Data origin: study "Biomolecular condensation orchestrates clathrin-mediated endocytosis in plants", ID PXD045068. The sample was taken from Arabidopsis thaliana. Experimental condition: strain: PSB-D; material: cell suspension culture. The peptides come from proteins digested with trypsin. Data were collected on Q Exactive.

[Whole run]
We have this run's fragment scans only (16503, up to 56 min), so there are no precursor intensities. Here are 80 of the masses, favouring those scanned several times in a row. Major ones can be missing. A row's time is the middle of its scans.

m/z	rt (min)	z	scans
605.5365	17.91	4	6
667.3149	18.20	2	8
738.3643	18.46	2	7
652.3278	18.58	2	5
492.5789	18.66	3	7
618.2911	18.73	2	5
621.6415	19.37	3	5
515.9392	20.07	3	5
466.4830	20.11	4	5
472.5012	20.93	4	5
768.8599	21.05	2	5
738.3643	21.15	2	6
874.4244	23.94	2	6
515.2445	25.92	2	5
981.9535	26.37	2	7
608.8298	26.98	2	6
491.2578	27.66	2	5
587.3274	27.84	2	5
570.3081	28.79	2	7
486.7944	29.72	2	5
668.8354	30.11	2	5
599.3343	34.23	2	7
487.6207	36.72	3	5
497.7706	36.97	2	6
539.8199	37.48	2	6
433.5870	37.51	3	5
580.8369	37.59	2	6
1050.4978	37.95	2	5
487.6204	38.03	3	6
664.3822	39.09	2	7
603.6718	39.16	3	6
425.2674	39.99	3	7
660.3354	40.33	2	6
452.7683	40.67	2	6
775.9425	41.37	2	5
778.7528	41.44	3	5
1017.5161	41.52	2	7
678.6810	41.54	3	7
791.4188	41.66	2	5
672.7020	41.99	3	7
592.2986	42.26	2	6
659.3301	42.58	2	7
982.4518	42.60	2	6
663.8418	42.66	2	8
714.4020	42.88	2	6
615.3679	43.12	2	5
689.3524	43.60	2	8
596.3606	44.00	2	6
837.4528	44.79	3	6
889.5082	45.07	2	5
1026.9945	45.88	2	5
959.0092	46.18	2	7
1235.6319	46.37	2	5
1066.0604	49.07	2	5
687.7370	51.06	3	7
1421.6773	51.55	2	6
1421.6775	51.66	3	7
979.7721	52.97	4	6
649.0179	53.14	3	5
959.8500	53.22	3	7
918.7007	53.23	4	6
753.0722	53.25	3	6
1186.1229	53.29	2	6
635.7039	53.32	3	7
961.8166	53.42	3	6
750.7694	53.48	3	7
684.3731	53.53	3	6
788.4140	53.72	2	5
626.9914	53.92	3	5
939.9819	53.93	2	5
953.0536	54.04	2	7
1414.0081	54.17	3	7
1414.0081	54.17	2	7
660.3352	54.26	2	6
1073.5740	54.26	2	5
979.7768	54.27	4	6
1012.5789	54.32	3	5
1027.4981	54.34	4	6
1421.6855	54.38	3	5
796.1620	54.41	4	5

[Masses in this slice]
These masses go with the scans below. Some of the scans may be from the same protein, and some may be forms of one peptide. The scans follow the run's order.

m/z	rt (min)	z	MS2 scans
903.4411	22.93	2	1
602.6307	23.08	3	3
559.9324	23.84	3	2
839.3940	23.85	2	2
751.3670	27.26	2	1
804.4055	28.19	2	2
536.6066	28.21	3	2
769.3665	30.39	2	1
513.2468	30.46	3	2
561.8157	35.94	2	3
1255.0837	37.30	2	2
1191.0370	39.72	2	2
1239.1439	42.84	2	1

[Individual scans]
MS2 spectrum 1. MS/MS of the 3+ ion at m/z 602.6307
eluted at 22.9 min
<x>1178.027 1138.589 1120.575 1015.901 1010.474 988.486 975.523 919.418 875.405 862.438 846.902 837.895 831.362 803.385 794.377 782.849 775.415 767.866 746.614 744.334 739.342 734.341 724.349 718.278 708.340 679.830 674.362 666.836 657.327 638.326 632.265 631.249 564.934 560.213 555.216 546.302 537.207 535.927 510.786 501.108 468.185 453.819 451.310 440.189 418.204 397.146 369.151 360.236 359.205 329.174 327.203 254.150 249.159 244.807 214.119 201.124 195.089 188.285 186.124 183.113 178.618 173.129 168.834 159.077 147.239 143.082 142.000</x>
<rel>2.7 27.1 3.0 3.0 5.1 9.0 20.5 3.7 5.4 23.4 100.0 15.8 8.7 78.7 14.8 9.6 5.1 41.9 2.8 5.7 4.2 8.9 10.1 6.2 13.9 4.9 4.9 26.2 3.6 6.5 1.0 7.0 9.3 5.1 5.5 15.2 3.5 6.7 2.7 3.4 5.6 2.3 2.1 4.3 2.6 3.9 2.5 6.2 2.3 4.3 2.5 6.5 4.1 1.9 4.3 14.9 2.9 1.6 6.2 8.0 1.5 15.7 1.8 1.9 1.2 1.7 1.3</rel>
Top candidate: LSASDGHYISTQGEGRK - 99%
Interpreted peaks: 846.902 [y16(2+)], 803.385 [y15(2+)], 767.866 [y14(2+)], 1138.589 [y10], 666.836 [y12(2+)], 862.438 [y8], 975.523 [y9], 837.895 [y16-H2O(2+)], 173.129 [a2], 546.302 [y5], 201.124 [b2], 794.377 [y15-H2O(2+)], 724.349 [y13(2+)], 564.934 [y16(3+)], 831.362 [b8], 183.113 [b2-H2O], 535.927 [y15(3+)], 638.326 [y11(2+)], 254.150 [b3-H2O], 360.236 [y3], 674.362 [y6], 397.146 [int(SDGH)], 657.327 [y6-NH3], 1120.575 [y10-H2O], 195.089 [int(GH)], 159.077 [int(SA)]

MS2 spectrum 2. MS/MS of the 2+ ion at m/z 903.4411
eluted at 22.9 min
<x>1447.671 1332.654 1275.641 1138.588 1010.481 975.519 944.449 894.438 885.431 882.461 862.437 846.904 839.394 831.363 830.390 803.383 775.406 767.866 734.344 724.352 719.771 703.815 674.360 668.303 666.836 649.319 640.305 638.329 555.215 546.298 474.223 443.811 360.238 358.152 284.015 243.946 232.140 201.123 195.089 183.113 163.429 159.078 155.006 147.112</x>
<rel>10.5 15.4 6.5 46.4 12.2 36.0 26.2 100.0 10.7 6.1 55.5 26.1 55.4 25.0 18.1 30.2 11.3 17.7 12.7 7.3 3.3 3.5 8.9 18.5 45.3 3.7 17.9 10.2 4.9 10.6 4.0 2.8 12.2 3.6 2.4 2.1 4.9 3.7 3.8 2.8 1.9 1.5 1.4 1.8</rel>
The same neutral mass as scan 1, in a different charge state and at about the same time. The peaks in common include scan 1's y9, y10, y11(2+), y12(2+), y13(2+), y14(2+), y15(2+) and y16(2+).
Top candidate: LSASDGHYISTQGEGRK - 99%
Interpreted peaks: 894.438 [parent-H2O(2+)], 862.437 [y8], 1138.588 [y10], 666.836 [y12(2+)], 975.519 [y9], 803.383 [y15(2+)], 944.449 [b9], 846.904 [y16(2+)], 831.363 [b8], 668.303 [b7], 830.390 [b16(2+)], 640.305 [a7], 767.866 [y14(2+)], 1332.654 [y12], 360.238 [y3], 775.406 [y7], 546.298 [y5], 1447.671 [y13], 638.329 [y11(2+)], 674.360 [y6], 724.352 [y13(2+)], 1275.641 [y11], 474.223 [b5], 195.089 [int(GH)], 201.123 [b2], 358.152 [int(GHY)], 183.113 [b2-H2O], 147.112 [y1], 159.078 [int(SA)]

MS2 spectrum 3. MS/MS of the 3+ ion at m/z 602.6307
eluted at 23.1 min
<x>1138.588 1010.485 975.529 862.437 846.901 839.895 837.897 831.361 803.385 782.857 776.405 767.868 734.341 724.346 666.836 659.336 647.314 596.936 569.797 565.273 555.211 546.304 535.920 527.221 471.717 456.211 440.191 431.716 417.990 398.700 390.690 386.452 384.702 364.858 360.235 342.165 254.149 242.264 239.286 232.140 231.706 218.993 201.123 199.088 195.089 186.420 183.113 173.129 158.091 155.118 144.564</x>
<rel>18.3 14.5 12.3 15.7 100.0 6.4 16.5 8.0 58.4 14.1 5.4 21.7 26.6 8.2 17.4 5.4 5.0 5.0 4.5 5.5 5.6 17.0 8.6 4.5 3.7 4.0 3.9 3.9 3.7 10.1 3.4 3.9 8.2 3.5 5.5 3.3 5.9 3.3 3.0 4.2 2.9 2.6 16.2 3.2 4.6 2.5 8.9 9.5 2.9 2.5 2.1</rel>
The same precursor as scan 1 and at about the same time. Recurring here: scan 1's y8, y9, y10, y12(2+), y13(2+), y14(2+), y15(2+) and y16(2+).
Top candidate: LSASDGHYISTQGEGRK - 99%
Interpreted peaks: 846.901 [y16(2+)], 803.385 [y15(2+)], 767.868 [y14(2+)], 1138.588 [y10], 666.836 [y12(2+)], 546.304 [y5], 837.897 [y16-H2O(2+)], 201.123 [b2], 862.437 [y8], 975.529 [y9], 173.129 [a2], 183.113 [b2-H2O], 724.346 [y13(2+)], 831.361 [b8], 254.149 [b3-H2O], 360.235 [y3], 195.089 [int(GH)], 569.797 [y10(2+)], 456.211 [b5-H2O], 431.716 [y8(2+)]

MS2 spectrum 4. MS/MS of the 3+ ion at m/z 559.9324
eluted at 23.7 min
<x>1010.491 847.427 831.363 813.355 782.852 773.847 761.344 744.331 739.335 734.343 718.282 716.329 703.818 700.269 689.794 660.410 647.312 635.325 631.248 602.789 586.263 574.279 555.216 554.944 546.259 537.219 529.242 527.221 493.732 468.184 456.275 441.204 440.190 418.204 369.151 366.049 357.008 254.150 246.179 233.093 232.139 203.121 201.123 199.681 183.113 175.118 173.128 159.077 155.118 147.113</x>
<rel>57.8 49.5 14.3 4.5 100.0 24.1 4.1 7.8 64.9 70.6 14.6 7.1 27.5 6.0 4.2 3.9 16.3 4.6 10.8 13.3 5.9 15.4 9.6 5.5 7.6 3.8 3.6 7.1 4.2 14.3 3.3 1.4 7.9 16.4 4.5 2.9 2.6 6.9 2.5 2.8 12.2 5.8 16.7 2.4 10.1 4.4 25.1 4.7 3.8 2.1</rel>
Against scan 2, this peptide measures about 128.09 Da lighter. Shared peaks include that scan's b2 and b8. Shifted by that mass: scan 2's y3 to 232.139 (y2 here), y5 to 418.204 (y4 here), y6 to 546.259 (y5 here), y7 to 647.312 (y6 here), y8 to 734.343 (y7 here).
Top candidate: LSASDGHYISTQGEGR - 99%
Interpreted peaks: 782.852 [y15(2+)], 734.343 [y7], 739.335 [y14(2+)], 1010.491 [y9], 847.427 [y8], 703.818 [y13(2+)], 173.128 [a2], 773.847 [y15-H2O(2+)], 201.123 [b2], 418.204 [y4], 647.312 [y6], 574.279 [y10(2+)], 831.363 [b8], 602.789 [y11(2+)], 232.139 [y2], 183.113 [b2-H2O], 546.259 [y5], 716.329 [y7-H2O], 254.150 [b3-H2O], 159.077 [int(SA)], 813.355 [b8-H2O], 175.118 [y1], 529.242 [y5-NH3]

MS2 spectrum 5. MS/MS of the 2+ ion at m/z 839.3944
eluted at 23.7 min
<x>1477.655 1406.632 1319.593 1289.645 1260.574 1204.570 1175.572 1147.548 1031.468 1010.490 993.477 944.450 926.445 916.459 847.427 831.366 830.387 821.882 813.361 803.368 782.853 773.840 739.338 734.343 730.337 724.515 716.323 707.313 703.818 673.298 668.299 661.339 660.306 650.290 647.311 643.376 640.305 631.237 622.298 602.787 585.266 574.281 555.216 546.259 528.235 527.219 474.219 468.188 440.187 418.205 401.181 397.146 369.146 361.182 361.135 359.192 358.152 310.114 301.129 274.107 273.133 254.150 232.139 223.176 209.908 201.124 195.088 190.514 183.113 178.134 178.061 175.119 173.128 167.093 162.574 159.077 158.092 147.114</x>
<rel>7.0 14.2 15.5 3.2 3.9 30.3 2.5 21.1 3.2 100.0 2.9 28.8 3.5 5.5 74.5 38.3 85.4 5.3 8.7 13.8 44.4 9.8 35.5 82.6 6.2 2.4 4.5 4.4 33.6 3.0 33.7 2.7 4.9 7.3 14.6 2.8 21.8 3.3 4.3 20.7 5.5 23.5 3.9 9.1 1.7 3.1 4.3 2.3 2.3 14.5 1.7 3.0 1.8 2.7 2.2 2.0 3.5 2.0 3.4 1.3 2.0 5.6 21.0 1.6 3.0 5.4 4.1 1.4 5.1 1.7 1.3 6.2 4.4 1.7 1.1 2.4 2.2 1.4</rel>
Same neutral mass as scan 4, at another charge and at about the same time. The peaks in common include that scan's y7, y8, y9, y10(2+), y11(2+), y13(2+), y14(2+) and y15(2+).
Top candidate: LSASDGHYISTQGEGR - 99%
Interpreted peaks: 1010.490 [y9], 830.387 [parent-H2O(2+)], 734.343 [y7], 847.427 [y8], 782.853 [y15(2+)], 831.366 [b8], 739.338 [y14(2+)], 668.299 [b7], 703.818 [y13(2+)], 1204.570 [y11], 944.450 [b9], 574.281 [y10(2+)], 640.305 [a7], 1147.548 [y10], 232.139 [y2], 602.787 [y11(2+)], 1319.593 [y12], 647.311 [y6], 418.205 [y4], 1406.632 [y13], 803.368 [a8], 773.840 [y15-H2O(2+)], 546.259 [y5], 813.361 [b8-H2O], 650.290 [b7-H2O], 1477.655 [y14], 730.337 [y14-H2O(2+)], 175.119 [y1], 254.150 [b3-H2O], 201.124 [b2], 183.113 [b2-H2O], 660.306 [y12(2+)], 716.323 [y7-H2O], 173.128 [a2], 474.219 [b5], 195.088 [int(GH)], 1260.574 [b12], 926.445 [b9-H2O], 358.152 [int(GHY)], 301.129 [int(HY)], 1031.468 [b10], 397.146 [int(SDGH)], 361.182 [y3], 159.077 [int(SA)], 361.135 [int(SASD)], 158.092 [y1-NH3], 273.133 [int(HY-CO)], 310.114 [int(DGH)], 359.192 [b4], 167.093 [int(GH-CO)], 401.181 [y4-NH3]

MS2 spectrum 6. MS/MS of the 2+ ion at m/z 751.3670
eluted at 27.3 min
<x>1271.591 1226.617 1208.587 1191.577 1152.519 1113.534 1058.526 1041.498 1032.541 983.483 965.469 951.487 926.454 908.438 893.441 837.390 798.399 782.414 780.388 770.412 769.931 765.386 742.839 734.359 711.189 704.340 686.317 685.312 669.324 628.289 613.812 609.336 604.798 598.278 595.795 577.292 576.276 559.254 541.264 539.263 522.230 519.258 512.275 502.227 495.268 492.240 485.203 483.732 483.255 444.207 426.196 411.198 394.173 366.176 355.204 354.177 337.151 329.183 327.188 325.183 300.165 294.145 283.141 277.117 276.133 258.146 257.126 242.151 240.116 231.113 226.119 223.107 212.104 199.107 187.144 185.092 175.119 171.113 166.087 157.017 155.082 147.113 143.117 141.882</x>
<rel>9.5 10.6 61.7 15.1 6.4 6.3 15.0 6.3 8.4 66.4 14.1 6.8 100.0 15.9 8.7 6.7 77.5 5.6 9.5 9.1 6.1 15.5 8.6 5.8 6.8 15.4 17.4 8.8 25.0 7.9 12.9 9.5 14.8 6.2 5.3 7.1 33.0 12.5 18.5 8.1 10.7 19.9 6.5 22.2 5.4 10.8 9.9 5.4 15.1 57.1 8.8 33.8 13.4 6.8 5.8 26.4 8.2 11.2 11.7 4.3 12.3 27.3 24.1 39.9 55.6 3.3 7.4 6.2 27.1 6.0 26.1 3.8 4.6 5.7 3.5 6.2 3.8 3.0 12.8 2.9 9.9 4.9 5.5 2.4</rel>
Top candidate: KEADPSGIQGPQQF - 99%
Interpreted peaks: 926.454 [b9], 798.399 [b8], 983.483 [b10], 1208.587 [b12], 444.207 [b4], 276.133 [y2-H2O], 277.117 [y2-NH3], 411.198 [int(QGPQ)], 576.276 [y5], 294.145 [y2], 354.177 [int(PQQ)], 226.119 [int(PQ)], 283.141 [int(QGP)], 502.227 [y4-NH3], 519.258 [y4], 541.264 [b5], 908.438 [b9-H2O], 704.340 [y6], 1191.577 [b12-NH3], 483.255 [int(PSGIQ)], 1058.526 [y10], 604.798 [b12(2+)], 965.469 [b10-H2O], 166.087 [y1], 559.254 [y5-NH3], 329.183 [b3], 492.240 [b10(2+)], 155.082 [int(GP)], 780.388 [b8-H2O], 685.312 [b7], 426.196 [b4-H2O], 628.289 [b6], 257.126 [int(QQ)], 1041.498 [y10-NH3], 242.151 [int(IQ)], 185.092 [int(PS)], 143.117 [int(GI-CO)], 483.732 [b10-NH3(2+)], 595.795 [b12-H2O(2+)], 258.146 [b2], 171.113 [int(GI)]

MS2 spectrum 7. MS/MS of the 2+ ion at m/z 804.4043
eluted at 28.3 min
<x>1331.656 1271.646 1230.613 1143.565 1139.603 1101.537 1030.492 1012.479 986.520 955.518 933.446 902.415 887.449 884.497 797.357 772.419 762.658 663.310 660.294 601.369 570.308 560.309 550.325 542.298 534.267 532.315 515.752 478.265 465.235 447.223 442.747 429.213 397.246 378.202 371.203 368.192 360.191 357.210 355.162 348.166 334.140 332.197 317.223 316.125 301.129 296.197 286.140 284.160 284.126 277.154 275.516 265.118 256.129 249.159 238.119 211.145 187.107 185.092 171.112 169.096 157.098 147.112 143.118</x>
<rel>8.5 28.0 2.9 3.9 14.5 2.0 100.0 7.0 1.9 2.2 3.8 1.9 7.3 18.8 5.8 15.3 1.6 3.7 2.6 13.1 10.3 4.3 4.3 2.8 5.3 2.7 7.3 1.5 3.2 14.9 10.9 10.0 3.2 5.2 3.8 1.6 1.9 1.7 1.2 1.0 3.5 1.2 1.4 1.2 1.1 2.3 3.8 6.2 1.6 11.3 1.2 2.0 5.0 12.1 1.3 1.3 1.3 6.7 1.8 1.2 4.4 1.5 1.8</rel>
Top candidate: LYTSIPGNVEYHSK - 99%
Interpreted peaks: 1030.492 [y9], 447.223 [b4-H2O], 249.159 [a2], 277.154 [b2], 1331.656 [y12], 515.752 [y9(2+)], 1012.479 [y9-H2O], 534.267 [y4], 378.202 [b3], 560.309 [b5-H2O], 1143.565 [y10], 371.203 [y3], 933.446 [y8], 663.310 [y5], 465.235 [b4], 1230.613 [y11], 660.294 [int(PGNVEY)], 265.118 [int(YT)], 360.191 [b3-H2O], 368.192 [int(PGNV)], 147.112 [y1], 211.145 [int(IP)], 301.129 [int(YH)]

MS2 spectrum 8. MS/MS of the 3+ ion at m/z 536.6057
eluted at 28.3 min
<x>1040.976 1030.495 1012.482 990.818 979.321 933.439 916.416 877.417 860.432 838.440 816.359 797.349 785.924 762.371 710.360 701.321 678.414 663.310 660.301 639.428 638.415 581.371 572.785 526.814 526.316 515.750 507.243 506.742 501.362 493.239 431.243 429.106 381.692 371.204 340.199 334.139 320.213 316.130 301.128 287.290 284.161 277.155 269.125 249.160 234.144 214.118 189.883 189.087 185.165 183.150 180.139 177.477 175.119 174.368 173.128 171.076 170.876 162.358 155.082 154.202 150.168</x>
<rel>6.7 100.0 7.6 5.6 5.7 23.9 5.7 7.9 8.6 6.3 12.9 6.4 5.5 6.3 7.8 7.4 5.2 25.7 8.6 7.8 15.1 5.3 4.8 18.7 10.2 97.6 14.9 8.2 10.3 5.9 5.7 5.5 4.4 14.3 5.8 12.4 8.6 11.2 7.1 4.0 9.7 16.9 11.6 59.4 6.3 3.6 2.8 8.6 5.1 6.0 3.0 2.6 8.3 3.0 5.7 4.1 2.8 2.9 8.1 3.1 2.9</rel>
The same neutral mass as scan 7, at another charge and at about the same time. The peaks in common include that scan's b2, y3, y5, y8, y9 and y9(2+).
Top candidate: LYTSIPGNVEYHSK - 99%
Interpreted peaks: 1030.495 [y9], 515.750 [y9(2+)], 249.160 [a2], 663.310 [y5], 933.439 [y8], 277.155 [b2], 507.243 [y9-NH3(2+)], 371.204 [y3], 269.125 [int(PGN)], 660.301 [int(PGNVEY)], 189.087 [int(TS)], 506.742 [y9-H2O(2+)], 155.082 [int(PG)], 1012.482 [y9-H2O], 301.128 [int(YH)], 234.144 [y2], 762.371 [y6], 916.416 [y8-NH3], 381.692 [y6(2+)], 171.076 [int(TS-H2O)], 214.118 [int(NV)]

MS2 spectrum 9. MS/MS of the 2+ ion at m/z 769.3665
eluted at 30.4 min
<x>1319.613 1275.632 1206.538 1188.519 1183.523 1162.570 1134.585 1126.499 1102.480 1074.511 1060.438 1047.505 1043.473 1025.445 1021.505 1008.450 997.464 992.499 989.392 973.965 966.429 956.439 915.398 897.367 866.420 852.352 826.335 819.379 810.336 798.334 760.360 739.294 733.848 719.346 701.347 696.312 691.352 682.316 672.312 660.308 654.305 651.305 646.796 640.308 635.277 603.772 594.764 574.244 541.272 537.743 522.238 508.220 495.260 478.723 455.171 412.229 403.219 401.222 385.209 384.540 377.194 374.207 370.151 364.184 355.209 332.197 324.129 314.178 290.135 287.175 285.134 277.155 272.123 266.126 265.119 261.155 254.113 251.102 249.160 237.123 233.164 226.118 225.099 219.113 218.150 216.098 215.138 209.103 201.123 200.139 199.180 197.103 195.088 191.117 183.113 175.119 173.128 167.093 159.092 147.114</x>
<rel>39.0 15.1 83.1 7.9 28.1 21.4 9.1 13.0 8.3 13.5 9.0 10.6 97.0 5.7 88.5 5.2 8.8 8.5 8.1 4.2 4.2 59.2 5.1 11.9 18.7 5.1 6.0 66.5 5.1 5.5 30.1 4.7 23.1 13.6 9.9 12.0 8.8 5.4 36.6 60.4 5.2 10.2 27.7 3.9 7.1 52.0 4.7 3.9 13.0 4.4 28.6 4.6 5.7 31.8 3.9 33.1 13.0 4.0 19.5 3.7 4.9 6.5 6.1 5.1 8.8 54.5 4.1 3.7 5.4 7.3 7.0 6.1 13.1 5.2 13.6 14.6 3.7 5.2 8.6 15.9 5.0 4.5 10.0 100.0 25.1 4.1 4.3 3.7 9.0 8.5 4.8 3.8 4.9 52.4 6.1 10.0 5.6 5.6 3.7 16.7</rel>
Top candidate: AFLYSHFMEGHAK - 99%
Interpreted peaks: 219.113 [b2], 1043.473 [y9], 1206.538 [y10], 819.379 [y7], 660.308 [y11(2+)], 956.439 [y8], 332.197 [b3], 191.117 [a2], 603.772 [y10(2+)], 1319.613 [y11], 672.312 [y6], 412.229 [y4], 478.723 [y8(2+)], 760.360 [parent-H2O(2+)], 522.238 [y9(2+)], 1183.523 [b10], 218.150 [y2], 733.848 [y12(2+)], 866.420 [b7], 147.114 [y1], 719.346 [b6], 541.272 [y5], 1126.499 [b9], 696.312 [b12(2+)], 651.305 [y11-H2O(2+)], 225.099 [int(SH)], 201.123 [y2-NH3], 355.209 [y3], 997.464 [b8], 691.352 [a6], 249.160 [int(LY-CO)], 200.139 [y2-H2O], 1188.519 [y10-H2O], 285.134 [int(HF)], 277.155 [int(LY)], 495.260 [b4], 167.093 [int(GH-CO)], 266.126 [int(GHA)], 251.102 [int(YS)], 654.305 [y6-H2O], 364.184 [int(LYS)], 195.088 [int(GH)], 594.764 [y10-H2O(2+)], 324.129 [int(EGH)], 455.171 [int(MEGH)], 197.103 [int(SH-CO)], 209.103 [int(HA)]

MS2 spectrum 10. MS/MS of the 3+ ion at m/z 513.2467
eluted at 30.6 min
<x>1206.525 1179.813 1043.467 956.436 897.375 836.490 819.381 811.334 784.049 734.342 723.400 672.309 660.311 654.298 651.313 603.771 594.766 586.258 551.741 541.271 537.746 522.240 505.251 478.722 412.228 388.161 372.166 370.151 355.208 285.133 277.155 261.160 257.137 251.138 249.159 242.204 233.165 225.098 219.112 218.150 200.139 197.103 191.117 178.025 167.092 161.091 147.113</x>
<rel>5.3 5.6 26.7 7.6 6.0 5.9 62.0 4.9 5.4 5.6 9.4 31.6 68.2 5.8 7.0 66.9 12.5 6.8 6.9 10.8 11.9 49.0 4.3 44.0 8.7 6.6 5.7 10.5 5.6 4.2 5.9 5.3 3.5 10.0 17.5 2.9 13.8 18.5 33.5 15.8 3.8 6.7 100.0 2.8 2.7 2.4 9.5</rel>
Same neutral mass as scan 9, at another charge and at about the same time. Recurring here: that scan's y7, y8, y8(2+), y9, y9(2+), y10, y10(2+) and y11(2+).
Top candidate: AFLYSHFMEGHAK - 99%
Interpreted peaks: 191.117 [a2], 660.311 [y11(2+)], 603.771 [y10(2+)], 819.381 [y7], 522.240 [y9(2+)], 478.722 [y8(2+)], 219.112 [b2], 672.309 [y6], 1043.467 [y9], 225.098 [int(SH)], 249.159 [int(LY-CO)], 218.150 [y2], 233.165 [int(FL-CO)], 594.766 [y10-H2O(2+)], 541.271 [y5], 370.151 [int(YSH-H2O)], 147.113 [y1], 412.228 [y4], 956.436 [y8], 651.313 [y11-H2O(2+)], 197.103 [int(SH-CO)], 388.161 [int(YSH)], 277.155 [int(LY)], 654.298 [y6-H2O], 372.166 [int(SHF)], 355.208 [y3], 261.160 [int(FL)], 1206.525 [y10], 285.133 [int(HF)], 200.139 [y2-H2O], 257.137 [int(HF-CO)]

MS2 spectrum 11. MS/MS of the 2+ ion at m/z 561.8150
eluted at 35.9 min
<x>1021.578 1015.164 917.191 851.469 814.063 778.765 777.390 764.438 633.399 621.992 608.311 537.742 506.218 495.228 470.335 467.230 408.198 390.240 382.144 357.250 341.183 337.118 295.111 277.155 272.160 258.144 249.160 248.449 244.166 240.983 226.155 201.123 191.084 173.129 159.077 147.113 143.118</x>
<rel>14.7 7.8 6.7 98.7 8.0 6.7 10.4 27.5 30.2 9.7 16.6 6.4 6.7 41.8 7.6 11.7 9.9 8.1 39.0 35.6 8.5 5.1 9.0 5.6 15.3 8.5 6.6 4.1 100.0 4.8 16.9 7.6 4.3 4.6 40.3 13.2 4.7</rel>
Top candidate: TGLSMYILPK - 99%
Interpreted peaks: 244.166 [y2], 851.469 [y7], 495.228 [int(LSMY)], 159.077 [b2], 382.144 [int(SMY)], 357.250 [y3], 633.399 [y5], 764.438 [y6], 226.155 [y2-H2O], 272.160 [b3], 1021.578 [y9], 147.113 [y1], 408.198 [int(MYI)], 295.111 [int(MY)], 258.144 [int(GLS)], 341.183 [b4-H2O], 390.240 [int(YIL)], 201.123 [int(LS)], 470.335 [y4], 249.160 [int(YI-CO)], 277.155 [int(YI)], 173.129 [int(LS-CO)]

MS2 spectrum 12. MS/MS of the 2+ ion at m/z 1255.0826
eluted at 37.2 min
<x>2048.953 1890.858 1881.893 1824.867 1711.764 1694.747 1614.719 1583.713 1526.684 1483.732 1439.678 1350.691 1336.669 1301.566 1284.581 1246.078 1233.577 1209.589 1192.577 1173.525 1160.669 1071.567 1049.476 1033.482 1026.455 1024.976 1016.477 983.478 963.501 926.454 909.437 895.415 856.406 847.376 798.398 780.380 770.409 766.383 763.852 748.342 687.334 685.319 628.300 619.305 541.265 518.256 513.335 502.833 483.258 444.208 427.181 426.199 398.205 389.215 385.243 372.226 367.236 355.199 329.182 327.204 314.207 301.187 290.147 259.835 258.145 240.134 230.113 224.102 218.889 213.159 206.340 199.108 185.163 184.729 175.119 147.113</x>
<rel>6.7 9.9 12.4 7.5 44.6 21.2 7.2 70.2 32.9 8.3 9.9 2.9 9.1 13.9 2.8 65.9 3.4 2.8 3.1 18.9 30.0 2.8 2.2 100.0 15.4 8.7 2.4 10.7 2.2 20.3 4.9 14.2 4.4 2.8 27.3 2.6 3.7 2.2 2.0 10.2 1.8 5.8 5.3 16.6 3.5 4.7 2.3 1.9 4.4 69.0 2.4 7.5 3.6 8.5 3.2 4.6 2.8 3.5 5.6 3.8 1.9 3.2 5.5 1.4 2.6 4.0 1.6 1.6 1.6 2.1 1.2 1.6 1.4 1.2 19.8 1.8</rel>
Relative to scan 6, the neutral mass is about 1007.43 Da heavier. Shared peaks include scan 6's b3, b4, b5, b6, b7, b8, b9 and b10. Shifted by that mass: scan 6's y1 to 1173.525 (y9 here), y2 to 1301.566 (y10 here), y4 to 1526.684 (y12 here), y5 to 1583.713 (y13 here), y6 to 1711.764 (y14 here).
Top candidate: KEADPSGIQGPQQFMFETEVDR - 99%
Interpreted peaks: 1033.482 [y18(2+)], 1583.713 [y13], 444.208 [b4], 1246.078 [parent-H2O(2+)], 1711.764 [y14], 1526.684 [y12], 798.398 [b8], 1694.747 [y14-NH3], 926.454 [b9], 175.119 [y1], 1173.525 [y9], 619.305 [y5], 1026.455 [y8], 895.415 [y7], 1301.566 [y10], 1881.893 [y16], 983.478 [b10], 748.342 [y6], 1890.858 [b17], 1336.669 [b13], 1024.976 [y18-NH3(2+)], 389.215 [y3], 1483.732 [b14], 426.199 [b4-H2O], 1824.867 [y15], 2048.953 [y18-NH3], 685.319 [b7], 329.182 [b3], 290.147 [y2], 628.300 [b6], 909.437 [b9-NH3], 518.256 [y4], 856.406 [y14(2+)], 483.258 [int(PSGIQ)], 240.134 [b2-H2O], 770.409 [a8], 541.265 [b5], 355.199 [int(PSGI)], 301.187 [a3], 847.376 [y14-H2O(2+)], 1284.581 [y10-NH3], 780.380 [b8-H2O], 258.145 [b2], 427.181 [b4-NH3], 763.852 [y12(2+)]

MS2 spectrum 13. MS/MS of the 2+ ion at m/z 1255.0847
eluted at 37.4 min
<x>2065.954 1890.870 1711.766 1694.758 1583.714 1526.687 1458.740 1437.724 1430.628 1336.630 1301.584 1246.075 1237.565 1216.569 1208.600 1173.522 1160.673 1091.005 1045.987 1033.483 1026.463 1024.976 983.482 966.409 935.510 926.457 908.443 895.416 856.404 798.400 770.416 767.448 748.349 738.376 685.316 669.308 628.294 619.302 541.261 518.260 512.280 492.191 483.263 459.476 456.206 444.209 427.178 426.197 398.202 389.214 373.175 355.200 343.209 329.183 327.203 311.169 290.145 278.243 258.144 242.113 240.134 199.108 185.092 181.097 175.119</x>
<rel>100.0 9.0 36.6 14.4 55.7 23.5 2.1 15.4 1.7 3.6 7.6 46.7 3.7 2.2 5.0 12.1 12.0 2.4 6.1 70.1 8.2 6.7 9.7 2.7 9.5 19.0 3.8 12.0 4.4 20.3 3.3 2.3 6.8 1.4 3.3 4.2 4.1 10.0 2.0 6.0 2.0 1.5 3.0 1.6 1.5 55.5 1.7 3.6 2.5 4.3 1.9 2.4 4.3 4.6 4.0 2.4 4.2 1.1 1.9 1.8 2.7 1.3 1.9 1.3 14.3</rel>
Same precursor as scan 12 and at about the same time. Recurring here: scan 12's y7, y8, y9, y10, y12, y13, y14 and y18(2+).
Top candidate: KEADPSGIQGPQQFMFETEVDR - 99%
Interpreted peaks: 2065.954 [y18], 1033.483 [y18(2+)], 1583.714 [y13], 444.209 [b4], 1246.075 [parent-H2O(2+)], 1711.766 [y14], 1526.687 [y12], 798.400 [b8], 926.457 [b9], 1694.758 [y14-NH3], 175.119 [y1], 1173.522 [y9], 895.416 [y7], 619.302 [y5], 983.482 [b10], 1890.870 [b17], 1026.463 [y8], 1301.584 [y10], 748.349 [y6], 1024.976 [y18-NH3(2+)], 518.260 [y4], 1208.600 [b12], 329.183 [b3], 389.214 [y3], 290.145 [y2], 628.294 [b6], 908.443 [b9-H2O], 426.197 [b4-H2O], 685.316 [b7], 240.134 [b2-H2O], 1091.005 [y19(2+)], 311.169 [b3-H2O], 355.200 [int(PSGI)], 541.261 [b5], 258.144 [b2], 185.092 [int(PS)], 242.113 [int(PSG)], 427.178 [b4-NH3]

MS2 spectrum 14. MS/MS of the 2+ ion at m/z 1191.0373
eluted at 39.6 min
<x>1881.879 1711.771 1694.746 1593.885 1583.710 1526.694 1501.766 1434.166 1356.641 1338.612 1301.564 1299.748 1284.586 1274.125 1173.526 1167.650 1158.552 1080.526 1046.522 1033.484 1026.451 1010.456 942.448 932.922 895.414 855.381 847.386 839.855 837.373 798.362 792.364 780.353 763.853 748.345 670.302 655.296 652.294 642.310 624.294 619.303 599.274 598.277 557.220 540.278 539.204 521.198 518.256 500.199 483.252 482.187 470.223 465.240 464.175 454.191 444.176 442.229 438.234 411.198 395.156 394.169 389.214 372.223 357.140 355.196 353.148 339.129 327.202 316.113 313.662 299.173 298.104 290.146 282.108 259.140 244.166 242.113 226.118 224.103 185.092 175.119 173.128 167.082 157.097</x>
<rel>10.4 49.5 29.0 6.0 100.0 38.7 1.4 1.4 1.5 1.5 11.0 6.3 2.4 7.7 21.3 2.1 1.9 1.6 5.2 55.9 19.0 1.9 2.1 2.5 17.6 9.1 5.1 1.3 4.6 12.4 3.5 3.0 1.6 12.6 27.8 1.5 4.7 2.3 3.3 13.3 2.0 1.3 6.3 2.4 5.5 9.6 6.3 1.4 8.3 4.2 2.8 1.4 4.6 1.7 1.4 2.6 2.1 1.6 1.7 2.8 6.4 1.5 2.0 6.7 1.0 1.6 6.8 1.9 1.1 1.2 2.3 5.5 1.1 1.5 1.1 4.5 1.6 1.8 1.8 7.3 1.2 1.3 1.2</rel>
Compared with scan 12, the neutral mass is about 128.09 Da lighter. The peaks in common include scan 12's y8, y9, y12, y12(2+), y13, y14, y16 and y18(2+). Shifted by that mass: that scan's b4 to 316.113 (b3 here), b6 to 500.199 (b5 here), b7 to 557.220 (b6 here), b8 to 670.302 (b7 here), b9 to 798.362 (b8 here).
Top candidate: EADPSGIQGPQQFMFETEVDR - 99%
Interpreted peaks: 1583.710 [y13], 1033.484 [y18(2+)], 1711.771 [y14], 1526.694 [y12], 1694.746 [y14-NH3], 670.302 [b7], 1173.526 [y9], 1026.451 [y8], 895.414 [y7], 619.303 [y5], 748.345 [y6], 798.362 [b8], 1881.879 [y16], 855.381 [b9], 483.252 [int(PSGIQ)], 175.119 [y1], 355.196 [int(PSGI)], 389.214 [y3], 557.220 [b6], 518.256 [y4], 290.146 [y2], 539.204 [b6-H2O], 847.386 [y14-H2O(2+)], 652.294 [b7-H2O], 837.373 [b9-H2O], 242.113 [int(PSG)], 482.187 [b5-H2O], 792.364 [y13(2+)], 780.353 [b8-H2O], 932.922 [y16-NH3(2+)], 540.278 [int(PSGIQG)], 298.104 [b3-H2O], 642.310 [a7], 357.140 [int(DPSG)], 316.113 [b3], 185.092 [int(PS)], 224.103 [int(PSG-H2O)], 395.156 [b4-H2O], 411.198 [int(QGPQ)], 226.118 [int(PQ)], 763.853 [y12(2+)], 500.199 [b5], 167.082 [int(PS-H2O)], 299.173 [int(GIQ)], 157.097 [int(PS-CO)]

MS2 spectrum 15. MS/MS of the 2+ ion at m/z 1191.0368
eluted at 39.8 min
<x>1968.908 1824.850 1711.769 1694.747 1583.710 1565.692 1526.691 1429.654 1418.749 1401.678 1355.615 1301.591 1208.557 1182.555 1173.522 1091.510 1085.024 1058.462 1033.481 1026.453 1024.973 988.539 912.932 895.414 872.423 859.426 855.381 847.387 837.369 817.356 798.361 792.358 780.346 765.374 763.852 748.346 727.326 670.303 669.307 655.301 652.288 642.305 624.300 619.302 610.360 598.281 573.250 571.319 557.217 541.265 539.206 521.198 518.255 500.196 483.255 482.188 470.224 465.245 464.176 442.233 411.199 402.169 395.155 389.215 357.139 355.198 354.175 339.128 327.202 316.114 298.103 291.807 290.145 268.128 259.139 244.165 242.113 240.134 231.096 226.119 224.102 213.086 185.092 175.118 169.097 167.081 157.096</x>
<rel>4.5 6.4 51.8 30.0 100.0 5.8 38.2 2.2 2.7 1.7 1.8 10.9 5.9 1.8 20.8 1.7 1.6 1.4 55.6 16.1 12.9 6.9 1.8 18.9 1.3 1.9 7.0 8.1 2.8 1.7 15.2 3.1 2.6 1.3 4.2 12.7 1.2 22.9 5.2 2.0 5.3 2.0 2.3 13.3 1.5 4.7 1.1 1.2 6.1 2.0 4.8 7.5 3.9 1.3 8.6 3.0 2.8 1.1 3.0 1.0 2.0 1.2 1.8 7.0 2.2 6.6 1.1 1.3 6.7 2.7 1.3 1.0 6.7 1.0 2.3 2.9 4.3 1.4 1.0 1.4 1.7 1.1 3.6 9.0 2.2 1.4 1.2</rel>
Same precursor as scan 14 and at about the same time. The peaks in common include that scan's y8, y9, y12, y12(2+), y13, y13(2+), y14 and y18(2+).
Top candidate: EADPSGIQGPQQFMFETEVDR - 99%
Interpreted peaks: 1583.710 [y13], 1033.481 [y18(2+)], 1711.769 [y14], 1526.691 [y12], 1694.747 [y14-NH3], 670.303 [b7], 1173.522 [y9], 895.414 [y7], 1026.453 [y8], 798.361 [b8], 619.302 [y5], 1024.973 [y18-NH3(2+)], 748.346 [y6], 1301.591 [y10], 175.118 [y1], 483.255 [int(PSGIQ)], 847.387 [y14-H2O(2+)], 389.215 [y3], 855.381 [b9], 290.145 [y2], 355.198 [int(PSGI)], 1824.850 [y15], 557.217 [b6], 1208.557 [b12], 1565.692 [y13-H2O], 652.288 [b7-H2O], 539.206 [b6-H2O], 1968.908 [y17], 242.113 [int(PSG)], 763.852 [y12(2+)], 518.255 [y4], 185.092 [int(PS)], 792.358 [y13(2+)], 482.188 [b5-H2O], 837.369 [b9-H2O], 316.114 [b3], 780.346 [b8-H2O], 357.139 [int(DPSG)], 1429.654 [y11], 642.305 [a7], 411.199 [int(QGPQ)], 912.932 [y15(2+)], 395.155 [b4-H2O], 1355.615 [b13], 224.102 [int(PSG-H2O)], 226.119 [int(PQ)], 167.081 [int(PS-H2O)], 500.196 [b5], 298.103 [b3-H2O], 157.096 [int(PS-CO)], 213.086 [int(DP)], 354.175 [int(PQQ)], 231.096 [int(ET)]

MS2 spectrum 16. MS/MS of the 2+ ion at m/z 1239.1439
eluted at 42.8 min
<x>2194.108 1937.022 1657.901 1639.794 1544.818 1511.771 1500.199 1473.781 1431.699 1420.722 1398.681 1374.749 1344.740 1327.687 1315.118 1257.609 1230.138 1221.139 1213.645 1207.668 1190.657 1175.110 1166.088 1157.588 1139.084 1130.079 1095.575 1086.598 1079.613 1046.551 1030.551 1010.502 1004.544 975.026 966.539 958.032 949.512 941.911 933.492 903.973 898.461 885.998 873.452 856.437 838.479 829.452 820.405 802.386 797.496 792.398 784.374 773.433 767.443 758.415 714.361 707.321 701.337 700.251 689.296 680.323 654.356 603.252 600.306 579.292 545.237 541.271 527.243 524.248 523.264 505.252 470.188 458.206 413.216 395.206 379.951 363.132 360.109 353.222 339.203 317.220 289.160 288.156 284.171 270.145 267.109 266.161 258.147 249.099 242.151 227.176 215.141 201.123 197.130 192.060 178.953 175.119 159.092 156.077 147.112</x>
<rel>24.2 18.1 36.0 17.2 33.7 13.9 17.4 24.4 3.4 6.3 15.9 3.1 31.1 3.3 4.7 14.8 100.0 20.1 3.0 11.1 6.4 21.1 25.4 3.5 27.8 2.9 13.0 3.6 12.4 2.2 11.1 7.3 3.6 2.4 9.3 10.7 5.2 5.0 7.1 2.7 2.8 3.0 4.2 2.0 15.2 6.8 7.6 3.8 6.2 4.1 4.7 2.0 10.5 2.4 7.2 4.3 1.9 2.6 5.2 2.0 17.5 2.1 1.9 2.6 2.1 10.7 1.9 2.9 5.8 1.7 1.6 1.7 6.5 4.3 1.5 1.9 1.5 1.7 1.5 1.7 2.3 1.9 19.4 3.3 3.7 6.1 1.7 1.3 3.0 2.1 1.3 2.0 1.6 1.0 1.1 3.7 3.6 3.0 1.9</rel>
Top candidate: LSSMGSSGILAEHQLQALLQEHK - 99%
Interpreted peaks: 1230.138 [parent-H2O(2+)], 1657.901 [y14], 1544.818 [y13], 1344.740 [y11], 1139.084 [y21(2+)], 1166.088 [b22(2+)], 1473.781 [y12], 2194.108 [b21], 284.171 [y2], 1937.022 [b19], 654.356 [y5], 1639.794 [b16], 1398.681 [b14], 838.479 [y7], 1511.771 [b15], 1095.575 [y20(2+)], 1079.613 [y9], 1207.668 [y10], 541.271 [y4], 958.032 [y17(2+)], 767.443 [y6], 966.539 [y8], 820.405 [b16(2+)], 829.452 [y14(2+)], 413.216 [y3], 1190.657 [y10-NH3], 266.161 [y2-H2O], 523.264 [y4-H2O], 949.512 [y8-NH3], 689.296 [b8-H2O], 395.206 [y3-H2O], 802.386 [b9-H2O], 267.109 [int(EH)], 1157.588 [b22-NH3(2+)], 270.145 [b3-H2O], 242.151 [int(QL)], 885.998 [y15(2+)], 524.248 [y4-NH3], 1130.079 [y21-H2O(2+)], 545.237 [b6-H2O], 227.176 [int(IL)], 201.123 [b2], 363.132 [int(SSMG)], 147.112 [y1], 288.156 [b3], 458.206 [b5-H2O], 258.147 [int(SGI)], 249.099 [int(EH-H2O)]

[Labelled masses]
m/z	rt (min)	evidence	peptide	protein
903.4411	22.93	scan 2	LSASDGHYISTQGEGRK	Uncharacterized protein (A0A178V6B2)
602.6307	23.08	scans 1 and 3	LSASDGHYISTQGEGRK	Uncharacterized protein (A0A178V6B2)
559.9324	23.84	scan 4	LSASDGHYISTQGEGR	Uncharacterized protein (A0A178V6B2)
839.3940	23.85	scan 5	LSASDGHYISTQGEGR	Uncharacterized protein (A0A178V6B2)
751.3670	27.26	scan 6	KEADPSGIQGPQQF	Uncharacterized protein (A0A178V6B2)
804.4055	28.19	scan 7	LYTSIPGNVEYHSK	Uncharacterized protein (A0A178V6B2)
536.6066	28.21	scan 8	LYTSIPGNVEYHSK	Uncharacterized protein (A0A178V6B2)
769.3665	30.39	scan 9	AFLYSHFMEGHAK	Uncharacterized protein (A0A178V6B2)
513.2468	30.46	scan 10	AFLYSHFMEGHAK	Uncharacterized protein (A0A178V6B2)
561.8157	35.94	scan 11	TGLSMYILPK	Uncharacterized protein (A0A178V6B2)
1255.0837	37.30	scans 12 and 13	KEADPSGIQGPQQFMFETEVDR	Uncharacterized protein (A0A178V6B2)
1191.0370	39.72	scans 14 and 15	EADPSGIQGPQQFMFETEVDR	Uncharacterized protein (A0A178V6B2)
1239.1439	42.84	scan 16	LSSMGSSGILAEHQLQALLQEHK	Uncharacterized protein (A0A178V6B2)

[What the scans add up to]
- Scans 1, 2, 3, 4, 5, 6, 7, 8, 9, 10, 11, 12, 13, 14, 15 and 16: 9 peptides of Uncharacterized protein (AXX17_At3g44830, A0A178V6B2). These scans cover residues 377-399, 413-425, 497-510, 576-585, 604-625 and 655-671 of its 1606 residues.